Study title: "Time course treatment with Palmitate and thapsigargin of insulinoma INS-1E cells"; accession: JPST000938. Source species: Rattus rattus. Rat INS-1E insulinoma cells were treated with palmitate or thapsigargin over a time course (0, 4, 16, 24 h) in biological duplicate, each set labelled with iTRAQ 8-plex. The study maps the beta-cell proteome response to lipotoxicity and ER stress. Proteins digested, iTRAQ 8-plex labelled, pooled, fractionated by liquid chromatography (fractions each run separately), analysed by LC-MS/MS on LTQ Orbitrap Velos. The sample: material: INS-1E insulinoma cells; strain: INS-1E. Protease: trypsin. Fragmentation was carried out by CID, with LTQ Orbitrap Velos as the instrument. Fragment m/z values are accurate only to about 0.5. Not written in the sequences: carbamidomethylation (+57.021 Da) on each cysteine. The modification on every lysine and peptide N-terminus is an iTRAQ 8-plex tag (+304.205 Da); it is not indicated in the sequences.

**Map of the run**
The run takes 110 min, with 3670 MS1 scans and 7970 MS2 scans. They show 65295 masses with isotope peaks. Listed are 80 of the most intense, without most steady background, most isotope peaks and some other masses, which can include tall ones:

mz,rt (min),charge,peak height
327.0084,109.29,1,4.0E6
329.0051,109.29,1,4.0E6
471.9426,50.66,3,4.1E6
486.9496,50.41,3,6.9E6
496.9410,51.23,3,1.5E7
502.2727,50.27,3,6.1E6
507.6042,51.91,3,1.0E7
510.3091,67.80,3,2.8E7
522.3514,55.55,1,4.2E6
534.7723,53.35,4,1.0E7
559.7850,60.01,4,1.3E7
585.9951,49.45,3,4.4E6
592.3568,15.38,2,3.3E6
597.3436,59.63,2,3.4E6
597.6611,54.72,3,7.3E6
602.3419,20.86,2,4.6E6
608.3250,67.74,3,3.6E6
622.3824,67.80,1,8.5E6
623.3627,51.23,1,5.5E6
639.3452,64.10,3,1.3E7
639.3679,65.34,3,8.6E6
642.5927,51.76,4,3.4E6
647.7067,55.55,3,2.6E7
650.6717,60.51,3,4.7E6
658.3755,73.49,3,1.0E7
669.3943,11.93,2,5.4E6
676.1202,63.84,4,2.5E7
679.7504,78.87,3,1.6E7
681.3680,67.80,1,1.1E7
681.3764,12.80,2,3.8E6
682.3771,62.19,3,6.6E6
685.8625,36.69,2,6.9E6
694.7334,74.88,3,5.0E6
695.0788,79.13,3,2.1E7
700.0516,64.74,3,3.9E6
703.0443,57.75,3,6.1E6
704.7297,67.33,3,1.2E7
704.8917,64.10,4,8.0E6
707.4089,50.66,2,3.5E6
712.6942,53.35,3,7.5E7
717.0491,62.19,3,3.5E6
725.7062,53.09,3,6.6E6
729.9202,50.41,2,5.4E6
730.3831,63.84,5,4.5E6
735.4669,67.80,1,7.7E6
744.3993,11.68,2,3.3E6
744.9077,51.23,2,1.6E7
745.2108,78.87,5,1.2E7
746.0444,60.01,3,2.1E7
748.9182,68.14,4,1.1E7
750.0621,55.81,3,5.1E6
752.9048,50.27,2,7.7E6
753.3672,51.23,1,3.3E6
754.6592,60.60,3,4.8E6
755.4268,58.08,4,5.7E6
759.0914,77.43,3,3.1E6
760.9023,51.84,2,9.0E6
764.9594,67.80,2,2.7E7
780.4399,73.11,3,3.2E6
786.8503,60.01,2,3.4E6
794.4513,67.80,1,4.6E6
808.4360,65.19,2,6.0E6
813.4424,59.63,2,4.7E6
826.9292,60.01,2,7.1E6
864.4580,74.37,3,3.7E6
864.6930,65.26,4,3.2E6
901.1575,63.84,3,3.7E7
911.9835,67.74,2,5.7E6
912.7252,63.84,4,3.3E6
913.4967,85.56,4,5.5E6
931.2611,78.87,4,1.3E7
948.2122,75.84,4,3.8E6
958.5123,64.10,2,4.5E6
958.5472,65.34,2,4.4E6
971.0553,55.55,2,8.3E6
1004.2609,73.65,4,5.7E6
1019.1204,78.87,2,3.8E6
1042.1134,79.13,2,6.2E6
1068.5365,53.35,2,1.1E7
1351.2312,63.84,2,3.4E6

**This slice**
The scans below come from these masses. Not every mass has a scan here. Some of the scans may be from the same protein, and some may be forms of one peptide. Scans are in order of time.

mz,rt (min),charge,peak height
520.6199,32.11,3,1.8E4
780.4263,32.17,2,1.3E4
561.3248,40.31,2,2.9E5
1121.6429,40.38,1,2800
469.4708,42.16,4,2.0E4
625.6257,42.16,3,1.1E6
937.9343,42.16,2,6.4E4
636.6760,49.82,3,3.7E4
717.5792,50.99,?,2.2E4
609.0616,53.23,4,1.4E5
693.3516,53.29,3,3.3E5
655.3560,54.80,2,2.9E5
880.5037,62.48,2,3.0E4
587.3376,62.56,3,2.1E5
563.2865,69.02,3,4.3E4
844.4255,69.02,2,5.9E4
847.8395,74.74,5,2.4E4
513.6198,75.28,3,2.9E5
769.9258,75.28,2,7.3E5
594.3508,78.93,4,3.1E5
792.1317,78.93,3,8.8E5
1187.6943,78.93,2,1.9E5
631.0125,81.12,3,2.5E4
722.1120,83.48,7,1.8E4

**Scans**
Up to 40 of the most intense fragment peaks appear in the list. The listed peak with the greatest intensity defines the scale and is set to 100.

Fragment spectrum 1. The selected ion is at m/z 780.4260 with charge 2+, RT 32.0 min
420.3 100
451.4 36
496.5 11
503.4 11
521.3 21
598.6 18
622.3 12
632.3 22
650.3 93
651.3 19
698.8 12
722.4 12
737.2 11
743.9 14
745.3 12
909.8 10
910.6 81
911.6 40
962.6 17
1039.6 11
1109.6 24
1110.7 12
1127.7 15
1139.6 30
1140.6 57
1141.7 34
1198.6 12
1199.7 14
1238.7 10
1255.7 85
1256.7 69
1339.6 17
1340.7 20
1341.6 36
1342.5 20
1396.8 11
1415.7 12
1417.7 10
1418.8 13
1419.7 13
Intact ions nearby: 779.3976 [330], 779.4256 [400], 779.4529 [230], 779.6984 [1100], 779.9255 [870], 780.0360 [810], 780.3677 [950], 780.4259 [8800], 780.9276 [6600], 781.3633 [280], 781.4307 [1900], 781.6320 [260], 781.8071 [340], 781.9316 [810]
First choice: DTEPTNFK 99%
From: Condensin complex subunit 2 (Ncaph, A0A8I5ZVL6, Rattus norvegicus)
Peak annotations: 420.3 b_1, 451.4 y_1, 503.4 b_2-H2O, 521.3 b_2, 598.6 y_2, 622.3 a_3, 632.3 b_3-H2O, 650.3 b_3, 651.3 b_3 M+1, 910.6 y_5, 911.6 y_5 M+1, 962.6 b_6, 1039.6 y_6, 1109.6 b_7, 1110.7 b_7 M+1, 1140.6 y_7, 1141.7 y_7 M+1

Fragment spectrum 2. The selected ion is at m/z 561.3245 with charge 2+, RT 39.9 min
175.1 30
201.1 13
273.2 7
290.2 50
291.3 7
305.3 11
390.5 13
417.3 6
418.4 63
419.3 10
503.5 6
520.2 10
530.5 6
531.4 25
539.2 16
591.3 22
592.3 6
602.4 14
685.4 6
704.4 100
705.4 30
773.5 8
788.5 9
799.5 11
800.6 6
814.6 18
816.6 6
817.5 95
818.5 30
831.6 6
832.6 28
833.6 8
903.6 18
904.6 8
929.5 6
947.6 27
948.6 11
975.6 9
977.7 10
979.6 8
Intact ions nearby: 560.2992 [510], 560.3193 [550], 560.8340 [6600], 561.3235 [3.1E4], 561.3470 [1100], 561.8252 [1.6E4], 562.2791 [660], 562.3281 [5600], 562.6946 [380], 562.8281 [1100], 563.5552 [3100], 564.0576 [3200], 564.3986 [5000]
First choice: ILATEDR 99%
From: Ras-related protein Rab-9A (Rab9a, Q99P75, Rattus norvegicus)
Peak annotations: 175.1 y_1, 273.2 y_2-NH3, 290.2 y_2, 390.5 a_1, 418.4 b_1, 503.5 a_2, 520.2 y_4, 531.4 b_2, 591.3 y_5, 592.3 y_5 M+1, 602.4 b_3, 685.4 b_4-H2O, 704.4 y_6, 705.4 y_6 M+1, 814.6 b_5-H2O, 832.6 b_5, 833.6 b_5 M+1, 929.5 b_6-H2O, 947.6 b_6, 948.6 b_6 M+1

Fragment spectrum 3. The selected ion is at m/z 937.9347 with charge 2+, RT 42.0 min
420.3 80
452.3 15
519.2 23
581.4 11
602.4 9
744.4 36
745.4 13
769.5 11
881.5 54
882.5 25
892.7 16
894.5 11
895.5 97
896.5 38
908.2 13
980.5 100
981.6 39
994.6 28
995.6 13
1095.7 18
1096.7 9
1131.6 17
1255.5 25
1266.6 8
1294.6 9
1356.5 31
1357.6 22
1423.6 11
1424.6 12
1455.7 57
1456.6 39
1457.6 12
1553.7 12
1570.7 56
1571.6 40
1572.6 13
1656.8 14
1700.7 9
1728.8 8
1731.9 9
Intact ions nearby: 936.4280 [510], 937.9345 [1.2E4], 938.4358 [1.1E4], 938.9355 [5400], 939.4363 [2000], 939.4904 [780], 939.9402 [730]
First choice: DVTCDVHYENYR 99%
From: Septin-5 (Septin5, Q9JJM9, Rattus norvegicus)
Peak annotations: 420.3 b_1, 452.3 y_3, 519.2 b_2, 581.4 y_4, 602.4 b_3-H2O, 744.4 y_5, 745.4 y_5 M+1, 769.5 b_10(2+), 881.5 y_6, 882.5 y_6 M+1, 895.5 b_5, 896.5 b_5 M+1, 980.5 y_7, 981.6 y_7 M+1, 994.6 b_6, 995.6 b_6 M+1, 1095.7 y_8, 1096.7 y_8 M+1, 1131.6 b_7, 1255.5 y_9, 1266.6 a_8, 1294.6 b_8, 1356.5 y_10, 1357.6 y_10 M+1, 1423.6 b_9, 1424.6 b_9 M+1, 1455.7 y_11, 1456.6 y_11 M+1, 1700.7 b_11

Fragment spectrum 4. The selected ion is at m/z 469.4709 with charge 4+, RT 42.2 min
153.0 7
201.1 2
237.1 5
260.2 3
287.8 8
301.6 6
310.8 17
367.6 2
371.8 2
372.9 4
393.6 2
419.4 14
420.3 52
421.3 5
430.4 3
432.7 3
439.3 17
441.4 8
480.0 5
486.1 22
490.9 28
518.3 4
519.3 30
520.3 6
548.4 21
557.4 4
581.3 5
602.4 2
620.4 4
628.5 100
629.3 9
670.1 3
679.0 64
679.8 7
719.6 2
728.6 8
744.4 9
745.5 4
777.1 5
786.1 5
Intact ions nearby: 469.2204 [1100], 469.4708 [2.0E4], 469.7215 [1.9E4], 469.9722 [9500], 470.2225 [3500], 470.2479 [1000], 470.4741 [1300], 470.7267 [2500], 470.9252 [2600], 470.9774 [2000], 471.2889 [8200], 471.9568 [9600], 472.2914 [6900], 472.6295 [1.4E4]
Same neutral mass as scan 3, in a different charge state and at about the same time. Recurring here: scan 3's b_1, b_2, y_4 and y_5.
First choice: DVTCDVHYENYR 99%
From: Septin-5 (Septin5, Q9JJM9, Rattus norvegicus)
Peak annotations: 310.8 b_3(2+), 419.4 y_9(3+), 420.3 b_1, 421.3 b_1 M+1, 441.4 y_6(2+), 486.1 y_11(3+), 490.9 y_7(2+), 519.3 b_2, 520.3 b_2 M+1, 548.4 y_8(2+), 581.3 y_4, 602.4 b_3-H2O, 620.4 b_3, 628.5 y_9(2+), 679.0 y_10(2+), 728.6 y_11(2+), 744.4 y_5, 745.5 y_5 M+1

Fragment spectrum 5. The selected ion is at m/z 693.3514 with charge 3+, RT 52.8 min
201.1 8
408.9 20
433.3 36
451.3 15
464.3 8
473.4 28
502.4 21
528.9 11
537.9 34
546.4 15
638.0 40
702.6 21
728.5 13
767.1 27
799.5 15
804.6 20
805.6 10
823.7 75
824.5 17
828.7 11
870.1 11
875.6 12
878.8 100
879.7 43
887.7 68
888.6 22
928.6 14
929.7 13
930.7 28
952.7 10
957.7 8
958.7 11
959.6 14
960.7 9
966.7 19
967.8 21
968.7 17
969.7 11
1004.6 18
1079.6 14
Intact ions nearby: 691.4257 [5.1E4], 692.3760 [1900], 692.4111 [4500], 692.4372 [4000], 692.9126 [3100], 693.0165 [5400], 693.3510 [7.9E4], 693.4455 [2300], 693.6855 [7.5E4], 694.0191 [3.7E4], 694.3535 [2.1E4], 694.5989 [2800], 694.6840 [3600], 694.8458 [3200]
First choice: QLEEAEEEASRAQAGR 99%
From: Myosin heavy chain 14 (Myh14, A0A8I6A9A3, Rattus norvegicus)
Peak annotations: 408.9 y_8(2+), 433.3 b_1, 464.3 y_9-H2O(2+), 473.4 y_9(2+), 502.4 y_5, 528.9 y_10-H2O(2+), 537.9 y_10(2+), 546.4 b_2, 638.0 y_12(2+), 702.6 y_13(2+), 728.5 y_7-NH3, 767.1 y_14(2+), 799.5 y_8-NH3, 804.6 b_4, 805.6 b_4 M+1, 823.7 y_15(2+), 875.6 b_5, 952.7 b_15(2+), 1004.6 b_6

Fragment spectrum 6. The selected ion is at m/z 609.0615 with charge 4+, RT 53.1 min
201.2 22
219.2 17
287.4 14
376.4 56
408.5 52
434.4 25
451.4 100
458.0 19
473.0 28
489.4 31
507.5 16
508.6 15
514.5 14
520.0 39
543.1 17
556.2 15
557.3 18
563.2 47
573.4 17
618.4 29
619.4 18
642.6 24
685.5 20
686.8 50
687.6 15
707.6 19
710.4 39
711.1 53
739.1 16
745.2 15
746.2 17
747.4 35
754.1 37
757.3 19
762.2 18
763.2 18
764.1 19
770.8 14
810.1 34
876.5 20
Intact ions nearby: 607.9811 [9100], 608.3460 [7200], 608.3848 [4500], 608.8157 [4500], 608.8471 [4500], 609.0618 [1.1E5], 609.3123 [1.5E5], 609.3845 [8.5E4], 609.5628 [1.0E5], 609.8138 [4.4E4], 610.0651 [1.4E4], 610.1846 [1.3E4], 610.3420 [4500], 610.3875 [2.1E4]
First choice: ALEEEQEAREELERQNR 99%
From: Myosin heavy chain 14 (Myh14, A0A8I6A9A3, Rattus norvegicus)
Peak annotations: 287.4 y_4(2+), 376.4 b_1, 408.5 y_6(2+), 434.4 y_10(3+), 473.0 y_7(2+), 489.4 b_2, 520.0 y_12(3+), 563.2 y_13(3+), 573.4 y_4, 618.4 b_3, 686.8 y_16(3+), 747.4 b_4, 754.1 b_16(3+), 810.1 b_11(2+), 876.5 b_5

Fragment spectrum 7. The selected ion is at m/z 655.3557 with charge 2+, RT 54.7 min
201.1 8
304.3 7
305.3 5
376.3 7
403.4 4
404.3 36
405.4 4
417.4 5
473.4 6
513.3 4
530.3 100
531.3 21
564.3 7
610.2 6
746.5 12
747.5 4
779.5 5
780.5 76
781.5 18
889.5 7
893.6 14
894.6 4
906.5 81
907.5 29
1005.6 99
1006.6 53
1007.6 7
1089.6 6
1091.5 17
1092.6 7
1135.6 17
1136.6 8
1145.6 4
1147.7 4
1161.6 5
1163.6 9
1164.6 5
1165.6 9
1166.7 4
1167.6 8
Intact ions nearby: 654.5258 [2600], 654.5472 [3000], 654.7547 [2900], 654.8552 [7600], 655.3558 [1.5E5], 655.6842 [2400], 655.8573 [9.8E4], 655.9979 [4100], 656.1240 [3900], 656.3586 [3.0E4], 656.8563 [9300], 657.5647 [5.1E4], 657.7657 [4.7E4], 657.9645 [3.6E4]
First choice: VCTDLLER 99%
From: Zinc finger and BTB domain-containing protein 7A (Zbtb7a, Q9QZ48, Rattus norvegicus)
Peak annotations: 304.3 y_2, 376.3 a_1, 404.3 b_1, 405.4 b_1 M+1, 417.4 y_3, 513.3 y_4-NH3, 530.3 y_4, 531.3 y_4 M+1, 564.3 b_2, 746.5 y_6, 747.5 y_6 M+1, 780.5 b_4, 781.5 b_4 M+1, 889.5 y_7-NH3, 893.6 b_5, 894.6 b_5 M+1, 906.5 y_7, 907.5 y_7 M+1, 1135.6 b_7, 1136.6 b_7 M+1

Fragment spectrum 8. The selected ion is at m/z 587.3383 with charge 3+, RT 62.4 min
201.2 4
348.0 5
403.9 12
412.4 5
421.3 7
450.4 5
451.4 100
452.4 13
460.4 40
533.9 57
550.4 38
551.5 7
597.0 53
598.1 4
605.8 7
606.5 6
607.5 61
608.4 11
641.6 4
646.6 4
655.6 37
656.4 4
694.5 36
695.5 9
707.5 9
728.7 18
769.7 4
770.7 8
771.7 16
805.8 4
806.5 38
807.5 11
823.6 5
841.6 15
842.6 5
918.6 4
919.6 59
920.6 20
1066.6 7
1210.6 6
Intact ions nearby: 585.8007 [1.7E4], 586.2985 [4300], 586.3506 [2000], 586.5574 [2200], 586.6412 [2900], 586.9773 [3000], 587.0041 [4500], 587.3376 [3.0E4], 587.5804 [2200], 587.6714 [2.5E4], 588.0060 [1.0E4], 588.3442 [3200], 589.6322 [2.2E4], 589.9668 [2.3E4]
First choice: SADEVLFSGVK 99%
From: Sorting nexin-5 (Snx5, B1H267, Rattus norvegicus)
Peak annotations: 348.0 y_4(2+), 403.9 b_5(2+), 412.4 y_5-H2O(2+), 421.3 y_5(2+), 451.4 y_1, 452.4 y_1 M+1, 460.4 b_6(2+), 533.9 b_7(2+), 550.4 y_2, 551.5 y_2 M+1, 597.0 b_9-H2O(2+), 605.8 b_9(2+), 607.5 y_3, 608.4 y_3 M+1, 646.6 b_10-H2O(2+), 655.6 b_10(2+), 694.5 y_4, 695.5 y_4 M+1, 707.5 b_4, 806.5 b_5, 807.5 b_5 M+1, 823.6 y_5-H2O, 841.6 y_5, 842.6 y_5 M+1, 919.6 b_6, 920.6 b_6 M+1, 1066.6 b_7, 1210.6 b_9

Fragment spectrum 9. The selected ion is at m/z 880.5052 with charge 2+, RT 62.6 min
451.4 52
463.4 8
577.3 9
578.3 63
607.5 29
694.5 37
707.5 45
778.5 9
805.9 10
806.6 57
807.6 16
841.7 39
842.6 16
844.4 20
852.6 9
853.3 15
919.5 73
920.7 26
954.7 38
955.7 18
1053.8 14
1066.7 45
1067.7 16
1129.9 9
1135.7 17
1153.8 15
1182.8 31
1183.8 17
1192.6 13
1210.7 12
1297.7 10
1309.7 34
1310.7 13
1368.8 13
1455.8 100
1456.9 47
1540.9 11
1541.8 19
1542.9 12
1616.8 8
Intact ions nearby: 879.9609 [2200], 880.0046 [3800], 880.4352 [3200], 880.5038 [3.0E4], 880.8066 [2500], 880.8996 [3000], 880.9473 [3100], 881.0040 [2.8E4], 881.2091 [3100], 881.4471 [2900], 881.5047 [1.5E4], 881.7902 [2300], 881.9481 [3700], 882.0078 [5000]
The same neutral mass as scan 8, at another charge and at about the same time. Shared peaks include that scan's b_5, b_6, b_7, b_9, y_1, y_3, y_4 and y_5.
First choice: SADEVLFSGVK 99%
From: Sorting nexin-5 (Snx5, B1H267, Rattus norvegicus)
Peak annotations: 451.4 y_1, 463.4 b_2, 578.3 b_3, 607.5 y_3, 694.5 y_4, 707.5 b_4, 778.5 a_5, 806.6 b_5, 807.6 b_5 M+1, 841.7 y_5, 842.6 y_5 M+1, 919.5 b_6, 920.7 b_6 M+1, 954.7 y_6, 955.7 y_6 M+1, 1053.8 y_7, 1066.7 b_7, 1067.7 b_7 M+1, 1135.7 b_8-H2O, 1153.8 b_8, 1182.8 y_8, 1183.8 y_8 M+1, 1210.7 b_9, 1297.7 y_9, 1309.7 b_10, 1310.7 b_10 M+1, 1368.8 y_10

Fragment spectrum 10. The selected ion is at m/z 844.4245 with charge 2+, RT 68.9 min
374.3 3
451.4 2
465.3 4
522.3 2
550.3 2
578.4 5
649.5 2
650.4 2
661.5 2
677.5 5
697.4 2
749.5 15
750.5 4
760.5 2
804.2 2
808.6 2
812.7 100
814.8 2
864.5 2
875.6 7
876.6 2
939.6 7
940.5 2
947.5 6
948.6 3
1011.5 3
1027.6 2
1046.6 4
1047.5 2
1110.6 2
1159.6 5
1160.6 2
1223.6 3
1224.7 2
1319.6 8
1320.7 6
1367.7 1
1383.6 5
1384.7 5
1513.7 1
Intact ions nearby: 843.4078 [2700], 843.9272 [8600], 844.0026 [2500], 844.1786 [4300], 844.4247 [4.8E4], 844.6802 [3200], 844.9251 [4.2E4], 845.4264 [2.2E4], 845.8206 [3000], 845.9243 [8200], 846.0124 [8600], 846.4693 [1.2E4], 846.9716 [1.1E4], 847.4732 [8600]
First choice: CLVM[+15.9949]DVQAFER 99%
From: cAMP-dependent protein kinase type II-alpha regulatory subunit (Prkar2a, P12368, Rattus norvegicus)
Peak annotations: 451.4 y_3, 465.3 b_1, 522.3 y_4, 578.4 b_2, 649.5 a_3, 650.4 y_5, 677.5 b_3, 749.5 y_6, 750.5 y_6 M+1, 864.5 y_7, 939.6 b_5, 940.5 b_5 M+1, 1011.5 y_8, 1110.6 y_9, 1223.6 y_10, 1224.7 y_10 M+1, 1367.7 b_9-NH3, 1384.7 b_9, 1513.7 b_10

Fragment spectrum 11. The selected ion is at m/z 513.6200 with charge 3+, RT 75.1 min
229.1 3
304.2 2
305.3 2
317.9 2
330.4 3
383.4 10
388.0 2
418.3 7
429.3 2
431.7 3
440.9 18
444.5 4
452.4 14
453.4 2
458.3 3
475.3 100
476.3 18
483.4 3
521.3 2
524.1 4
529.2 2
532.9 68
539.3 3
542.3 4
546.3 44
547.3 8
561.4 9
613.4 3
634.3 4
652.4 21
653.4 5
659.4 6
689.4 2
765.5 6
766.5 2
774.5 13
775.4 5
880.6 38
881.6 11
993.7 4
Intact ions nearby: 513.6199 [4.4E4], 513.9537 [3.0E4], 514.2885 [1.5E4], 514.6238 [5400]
First choice: FSLIDLAGNER 99%
From: Kinesin-like protein KIF2A (Kif2a, Q9WV63, Rattus norvegicus)
Peak annotations: 304.2 y_2, 330.4 y_6(2+), 383.4 b_4(2+), 388.0 y_7(2+), 418.3 y_3, 440.9 b_5(2+), 444.5 y_8(2+), 452.4 b_1, 453.4 b_1 M+1, 458.3 y_4-NH3, 475.3 y_4, 476.3 y_4 M+1, 521.3 b_2-H2O, 529.2 y_5-NH3, 532.9 b_7(2+), 539.3 b_2, 546.3 y_5, 547.3 y_5 M+1, 561.4 b_8(2+), 652.4 b_3, 653.4 b_3 M+1, 659.4 y_6, 765.5 b_4, 766.5 b_4 M+1, 774.5 y_7, 775.4 y_7 M+1, 880.6 b_5, 881.6 b_5 M+1, 993.7 b_6

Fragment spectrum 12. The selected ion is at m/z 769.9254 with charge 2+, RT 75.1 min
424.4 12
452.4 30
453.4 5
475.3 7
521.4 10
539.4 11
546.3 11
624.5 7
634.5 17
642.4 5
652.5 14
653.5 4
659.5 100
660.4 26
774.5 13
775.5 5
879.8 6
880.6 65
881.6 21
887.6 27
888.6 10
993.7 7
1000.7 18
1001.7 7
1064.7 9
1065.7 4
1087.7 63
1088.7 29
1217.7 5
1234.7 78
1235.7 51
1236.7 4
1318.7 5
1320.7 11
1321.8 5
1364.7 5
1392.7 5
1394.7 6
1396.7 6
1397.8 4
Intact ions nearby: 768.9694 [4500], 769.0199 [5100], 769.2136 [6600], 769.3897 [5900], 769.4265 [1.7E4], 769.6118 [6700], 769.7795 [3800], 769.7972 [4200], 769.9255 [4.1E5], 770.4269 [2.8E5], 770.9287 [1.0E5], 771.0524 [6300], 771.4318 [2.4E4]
Same neutral mass as scan 11, in a different charge state and at about the same time. The peaks in common include scan 11's b_2, b_3, b_5, b_6, y_4, y_5, y_6 and y_7.
First choice: FSLIDLAGNER 99%
From: Kinesin-like protein KIF2A (Kif2a, Q9WV63, Rattus norvegicus)
Peak annotations: 424.4 a_1, 452.4 b_1, 453.4 b_1 M+1, 475.3 y_4, 521.4 b_2-H2O, 539.4 b_2, 546.3 y_5, 624.5 a_3, 634.5 b_3-H2O, 642.4 y_6-NH3, 652.5 b_3, 653.5 b_3 M+1, 659.5 y_6, 660.4 y_6 M+1, 774.5 y_7, 775.5 y_7 M+1, 880.6 b_5, 881.6 b_5 M+1, 887.6 y_8, 888.6 y_8 M+1, 993.7 b_6, 1000.7 y_9, 1001.7 y_9 M+1, 1064.7 b_7, 1065.7 b_7 M+1, 1087.7 y_10, 1088.7 y_10 M+1, 1217.7 b_9-H2O, 1364.7 b_10

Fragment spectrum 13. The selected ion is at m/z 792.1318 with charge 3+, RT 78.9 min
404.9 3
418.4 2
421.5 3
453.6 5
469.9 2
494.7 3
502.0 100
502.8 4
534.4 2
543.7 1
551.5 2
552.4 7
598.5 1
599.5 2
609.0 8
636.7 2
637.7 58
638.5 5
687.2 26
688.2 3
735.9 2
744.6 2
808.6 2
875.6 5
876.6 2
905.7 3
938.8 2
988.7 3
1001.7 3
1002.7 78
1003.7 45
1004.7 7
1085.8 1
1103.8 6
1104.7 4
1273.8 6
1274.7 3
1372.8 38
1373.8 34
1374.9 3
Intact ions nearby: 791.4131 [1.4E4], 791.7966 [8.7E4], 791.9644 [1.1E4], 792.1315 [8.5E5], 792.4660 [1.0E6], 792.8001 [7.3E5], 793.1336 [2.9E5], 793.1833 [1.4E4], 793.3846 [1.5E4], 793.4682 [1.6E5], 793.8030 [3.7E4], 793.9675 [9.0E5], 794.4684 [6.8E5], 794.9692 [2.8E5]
First choice: LGSIAEIDLGVPPPIM[+15.9949]K 99%
From: Arsenite-resistance protein 2 (Srrt, A0A8I6AM26, Rattus norvegicus)
Peak annotations: 404.9 y_4(2+), 418.4 b_1, 453.6 y_5(2+), 502.0 y_6(2+), 551.5 y_7(2+), 552.4 b_8(2+), 598.5 y_2, 609.0 b_9(2+), 636.7 y_9(2+), 637.7 b_10(2+), 687.2 b_11(2+), 808.6 y_4, 875.6 b_6, 876.6 b_6 M+1, 905.7 y_5, 988.7 b_7, 1002.7 y_6, 1003.7 y_6 M+1, 1103.8 b_8, 1104.7 b_8 M+1, 1273.8 b_10, 1274.7 b_10 M+1, 1372.8 b_11, 1373.8 b_11 M+1

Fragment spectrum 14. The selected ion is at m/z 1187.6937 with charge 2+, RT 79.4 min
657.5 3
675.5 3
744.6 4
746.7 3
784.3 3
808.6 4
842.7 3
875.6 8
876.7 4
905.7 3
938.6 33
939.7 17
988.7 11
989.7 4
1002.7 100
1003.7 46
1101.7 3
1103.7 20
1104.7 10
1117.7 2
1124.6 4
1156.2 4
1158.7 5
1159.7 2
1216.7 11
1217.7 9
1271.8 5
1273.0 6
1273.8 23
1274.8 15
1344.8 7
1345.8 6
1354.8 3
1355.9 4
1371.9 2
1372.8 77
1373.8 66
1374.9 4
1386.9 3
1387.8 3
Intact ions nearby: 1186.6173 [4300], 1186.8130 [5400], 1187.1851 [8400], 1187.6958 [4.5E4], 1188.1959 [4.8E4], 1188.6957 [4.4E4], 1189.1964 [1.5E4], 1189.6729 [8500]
Same neutral mass as scan 13, at another charge. The peaks in common include scan 13's b_6, b_7, b_8, b_10, b_11, y_4, y_5 and y_6.
First choice: LGSIAEIDLGVPPPIM[+15.9949]K 99%
From: Arsenite-resistance protein 2 (Srrt, A0A8I6AM26, Rattus norvegicus)
Peak annotations: 657.5 b_4-H2O, 675.5 b_4, 808.6 y_4, 875.6 b_6, 876.7 b_6 M+1, 905.7 y_5, 988.7 b_7, 989.7 b_7 M+1, 1002.7 y_6, 1003.7 y_6 M+1, 1101.7 y_7, 1103.7 b_8, 1104.7 b_8 M+1, 1158.7 y_8, 1159.7 y_8 M+1, 1216.7 b_9, 1217.7 b_9 M+1, 1271.8 y_9, 1273.8 b_10, 1274.8 b_10 M+1, 1344.8 a_11, 1354.8 b_11-H2O, 1355.9 b_11-NH3, 1372.8 b_11, 1373.8 b_11 M+1, 1386.9 y_10, 1387.8 y_10 M+1

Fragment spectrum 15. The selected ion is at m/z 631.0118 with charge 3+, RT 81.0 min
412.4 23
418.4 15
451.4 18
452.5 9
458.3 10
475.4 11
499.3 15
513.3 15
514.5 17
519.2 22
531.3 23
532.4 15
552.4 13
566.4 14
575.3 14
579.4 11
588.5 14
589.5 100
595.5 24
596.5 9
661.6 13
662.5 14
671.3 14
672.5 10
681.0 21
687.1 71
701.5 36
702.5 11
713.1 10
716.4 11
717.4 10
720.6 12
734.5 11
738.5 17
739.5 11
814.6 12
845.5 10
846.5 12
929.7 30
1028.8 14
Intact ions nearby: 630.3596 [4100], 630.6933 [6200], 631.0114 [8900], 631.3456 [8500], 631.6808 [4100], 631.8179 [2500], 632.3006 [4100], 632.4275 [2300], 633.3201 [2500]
First choice: LLGILDVENTP[+15.9949]CAR 70% or anything else 30%
From: Cytochrome c oxidase assembly protein COX20, mitochondrial (Cox20, A0ABK0KZQ7, Rattus norvegicus), if the peptide is right
Peak annotations: 418.4 b_1, 519.2 y_4, 579.4 b_8(2+), 588.5 b_3, 681.0 y_12(2+), 687.1 b_10(2+), 701.5 b_4, 702.5 b_4 M+1, 716.4 y_6-H2O, 734.5 b_11-H2O(2+) or y_6, 814.6 b_5, 929.7 b_6, 1028.8 b_7

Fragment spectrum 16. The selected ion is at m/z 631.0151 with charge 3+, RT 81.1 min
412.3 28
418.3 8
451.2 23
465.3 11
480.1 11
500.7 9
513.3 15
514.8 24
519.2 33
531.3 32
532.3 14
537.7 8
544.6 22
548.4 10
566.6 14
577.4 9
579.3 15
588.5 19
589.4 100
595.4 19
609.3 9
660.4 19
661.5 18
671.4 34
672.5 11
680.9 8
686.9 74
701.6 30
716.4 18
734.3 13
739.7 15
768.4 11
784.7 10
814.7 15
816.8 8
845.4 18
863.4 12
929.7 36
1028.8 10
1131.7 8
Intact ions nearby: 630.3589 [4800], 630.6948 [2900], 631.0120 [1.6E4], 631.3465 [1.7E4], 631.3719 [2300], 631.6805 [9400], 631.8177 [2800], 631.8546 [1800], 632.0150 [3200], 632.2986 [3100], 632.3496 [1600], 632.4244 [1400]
First choice: LLGILDVENTP[+15.9949]CAR 70% or anything else 30%
From: Cytochrome c oxidase assembly protein COX20, mitochondrial (Cox20, A0ABK0KZQ7, Rattus norvegicus), if the peptide is right
Peak annotations: 418.3 b_1, 514.8 b_7(2+), 519.2 y_4, 531.3 b_2, 532.3 b_2 M+1, 579.3 b_8(2+), 588.5 b_3, 680.9 y_12(2+), 686.9 b_10(2+), 701.6 b_4, 716.4 y_6-H2O, 734.3 y_6, 814.7 b_5, 863.4 y_7, 929.7 b_6, 1028.8 b_7

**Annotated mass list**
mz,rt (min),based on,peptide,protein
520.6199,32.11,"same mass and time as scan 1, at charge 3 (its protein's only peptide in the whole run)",DTEPTNFK,Ncaph (rests on one peptide)
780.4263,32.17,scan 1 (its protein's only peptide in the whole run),DTEPTNFK,Ncaph (rests on one peptide)
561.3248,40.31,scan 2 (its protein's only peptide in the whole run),ILATEDR,Rab9a (rests on one peptide)
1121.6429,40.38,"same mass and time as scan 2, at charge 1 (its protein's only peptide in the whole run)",ILATEDR,Rab9a (rests on one peptide)
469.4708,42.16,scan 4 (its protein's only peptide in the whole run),DVTCDVHYENYR,Septin5 (rests on one peptide)
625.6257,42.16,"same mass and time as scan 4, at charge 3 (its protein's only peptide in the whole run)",DVTCDVHYENYR,Septin5 (rests on one peptide)
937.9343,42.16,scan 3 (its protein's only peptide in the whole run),DVTCDVHYENYR,Septin5 (rests on one peptide)
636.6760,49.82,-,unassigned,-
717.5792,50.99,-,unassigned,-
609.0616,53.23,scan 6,ALEEEQEAREELERQNR,Myh14
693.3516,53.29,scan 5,QLEEAEEEASRAQAGR,Myh14
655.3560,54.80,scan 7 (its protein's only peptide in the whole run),VCTDLLER,Zbtb7a (rests on one peptide)
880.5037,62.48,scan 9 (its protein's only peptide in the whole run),SADEVLFSGVK,Snx5 (rests on one peptide)
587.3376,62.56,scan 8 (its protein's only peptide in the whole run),SADEVLFSGVK,Snx5 (rests on one peptide)
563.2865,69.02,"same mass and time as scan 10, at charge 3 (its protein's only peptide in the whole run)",CLVM[+15.9949]DVQAFER,Prkar2a (rests on one peptide)
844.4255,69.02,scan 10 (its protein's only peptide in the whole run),CLVM[+15.9949]DVQAFER,Prkar2a (rests on one peptide)
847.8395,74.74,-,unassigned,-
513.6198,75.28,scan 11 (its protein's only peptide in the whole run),FSLIDLAGNER,Kif2a (rests on one peptide)
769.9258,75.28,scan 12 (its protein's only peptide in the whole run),FSLIDLAGNER,Kif2a (rests on one peptide)
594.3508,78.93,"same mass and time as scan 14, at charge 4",LGSIAEIDLGVPPPIM[+15.9949]K,Srrt
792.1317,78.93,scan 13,LGSIAEIDLGVPPPIM[+15.9949]K,Srrt
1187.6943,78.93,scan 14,LGSIAEIDLGVPPPIM[+15.9949]K,Srrt
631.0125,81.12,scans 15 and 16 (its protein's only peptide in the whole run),LLGILDVENTP[+15.9949]CAR (uncertain),"Cox20, if the peptide is right (rests on one peptide)"
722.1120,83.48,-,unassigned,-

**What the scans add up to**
- Scans 5 and 6: 2 peptides of Myosin heavy chain 14 (Myh14, A0A8I6A9A3, Rattus norvegicus). These scans cover residues 1553-1569 and 1947-1962 of its 2041 residues.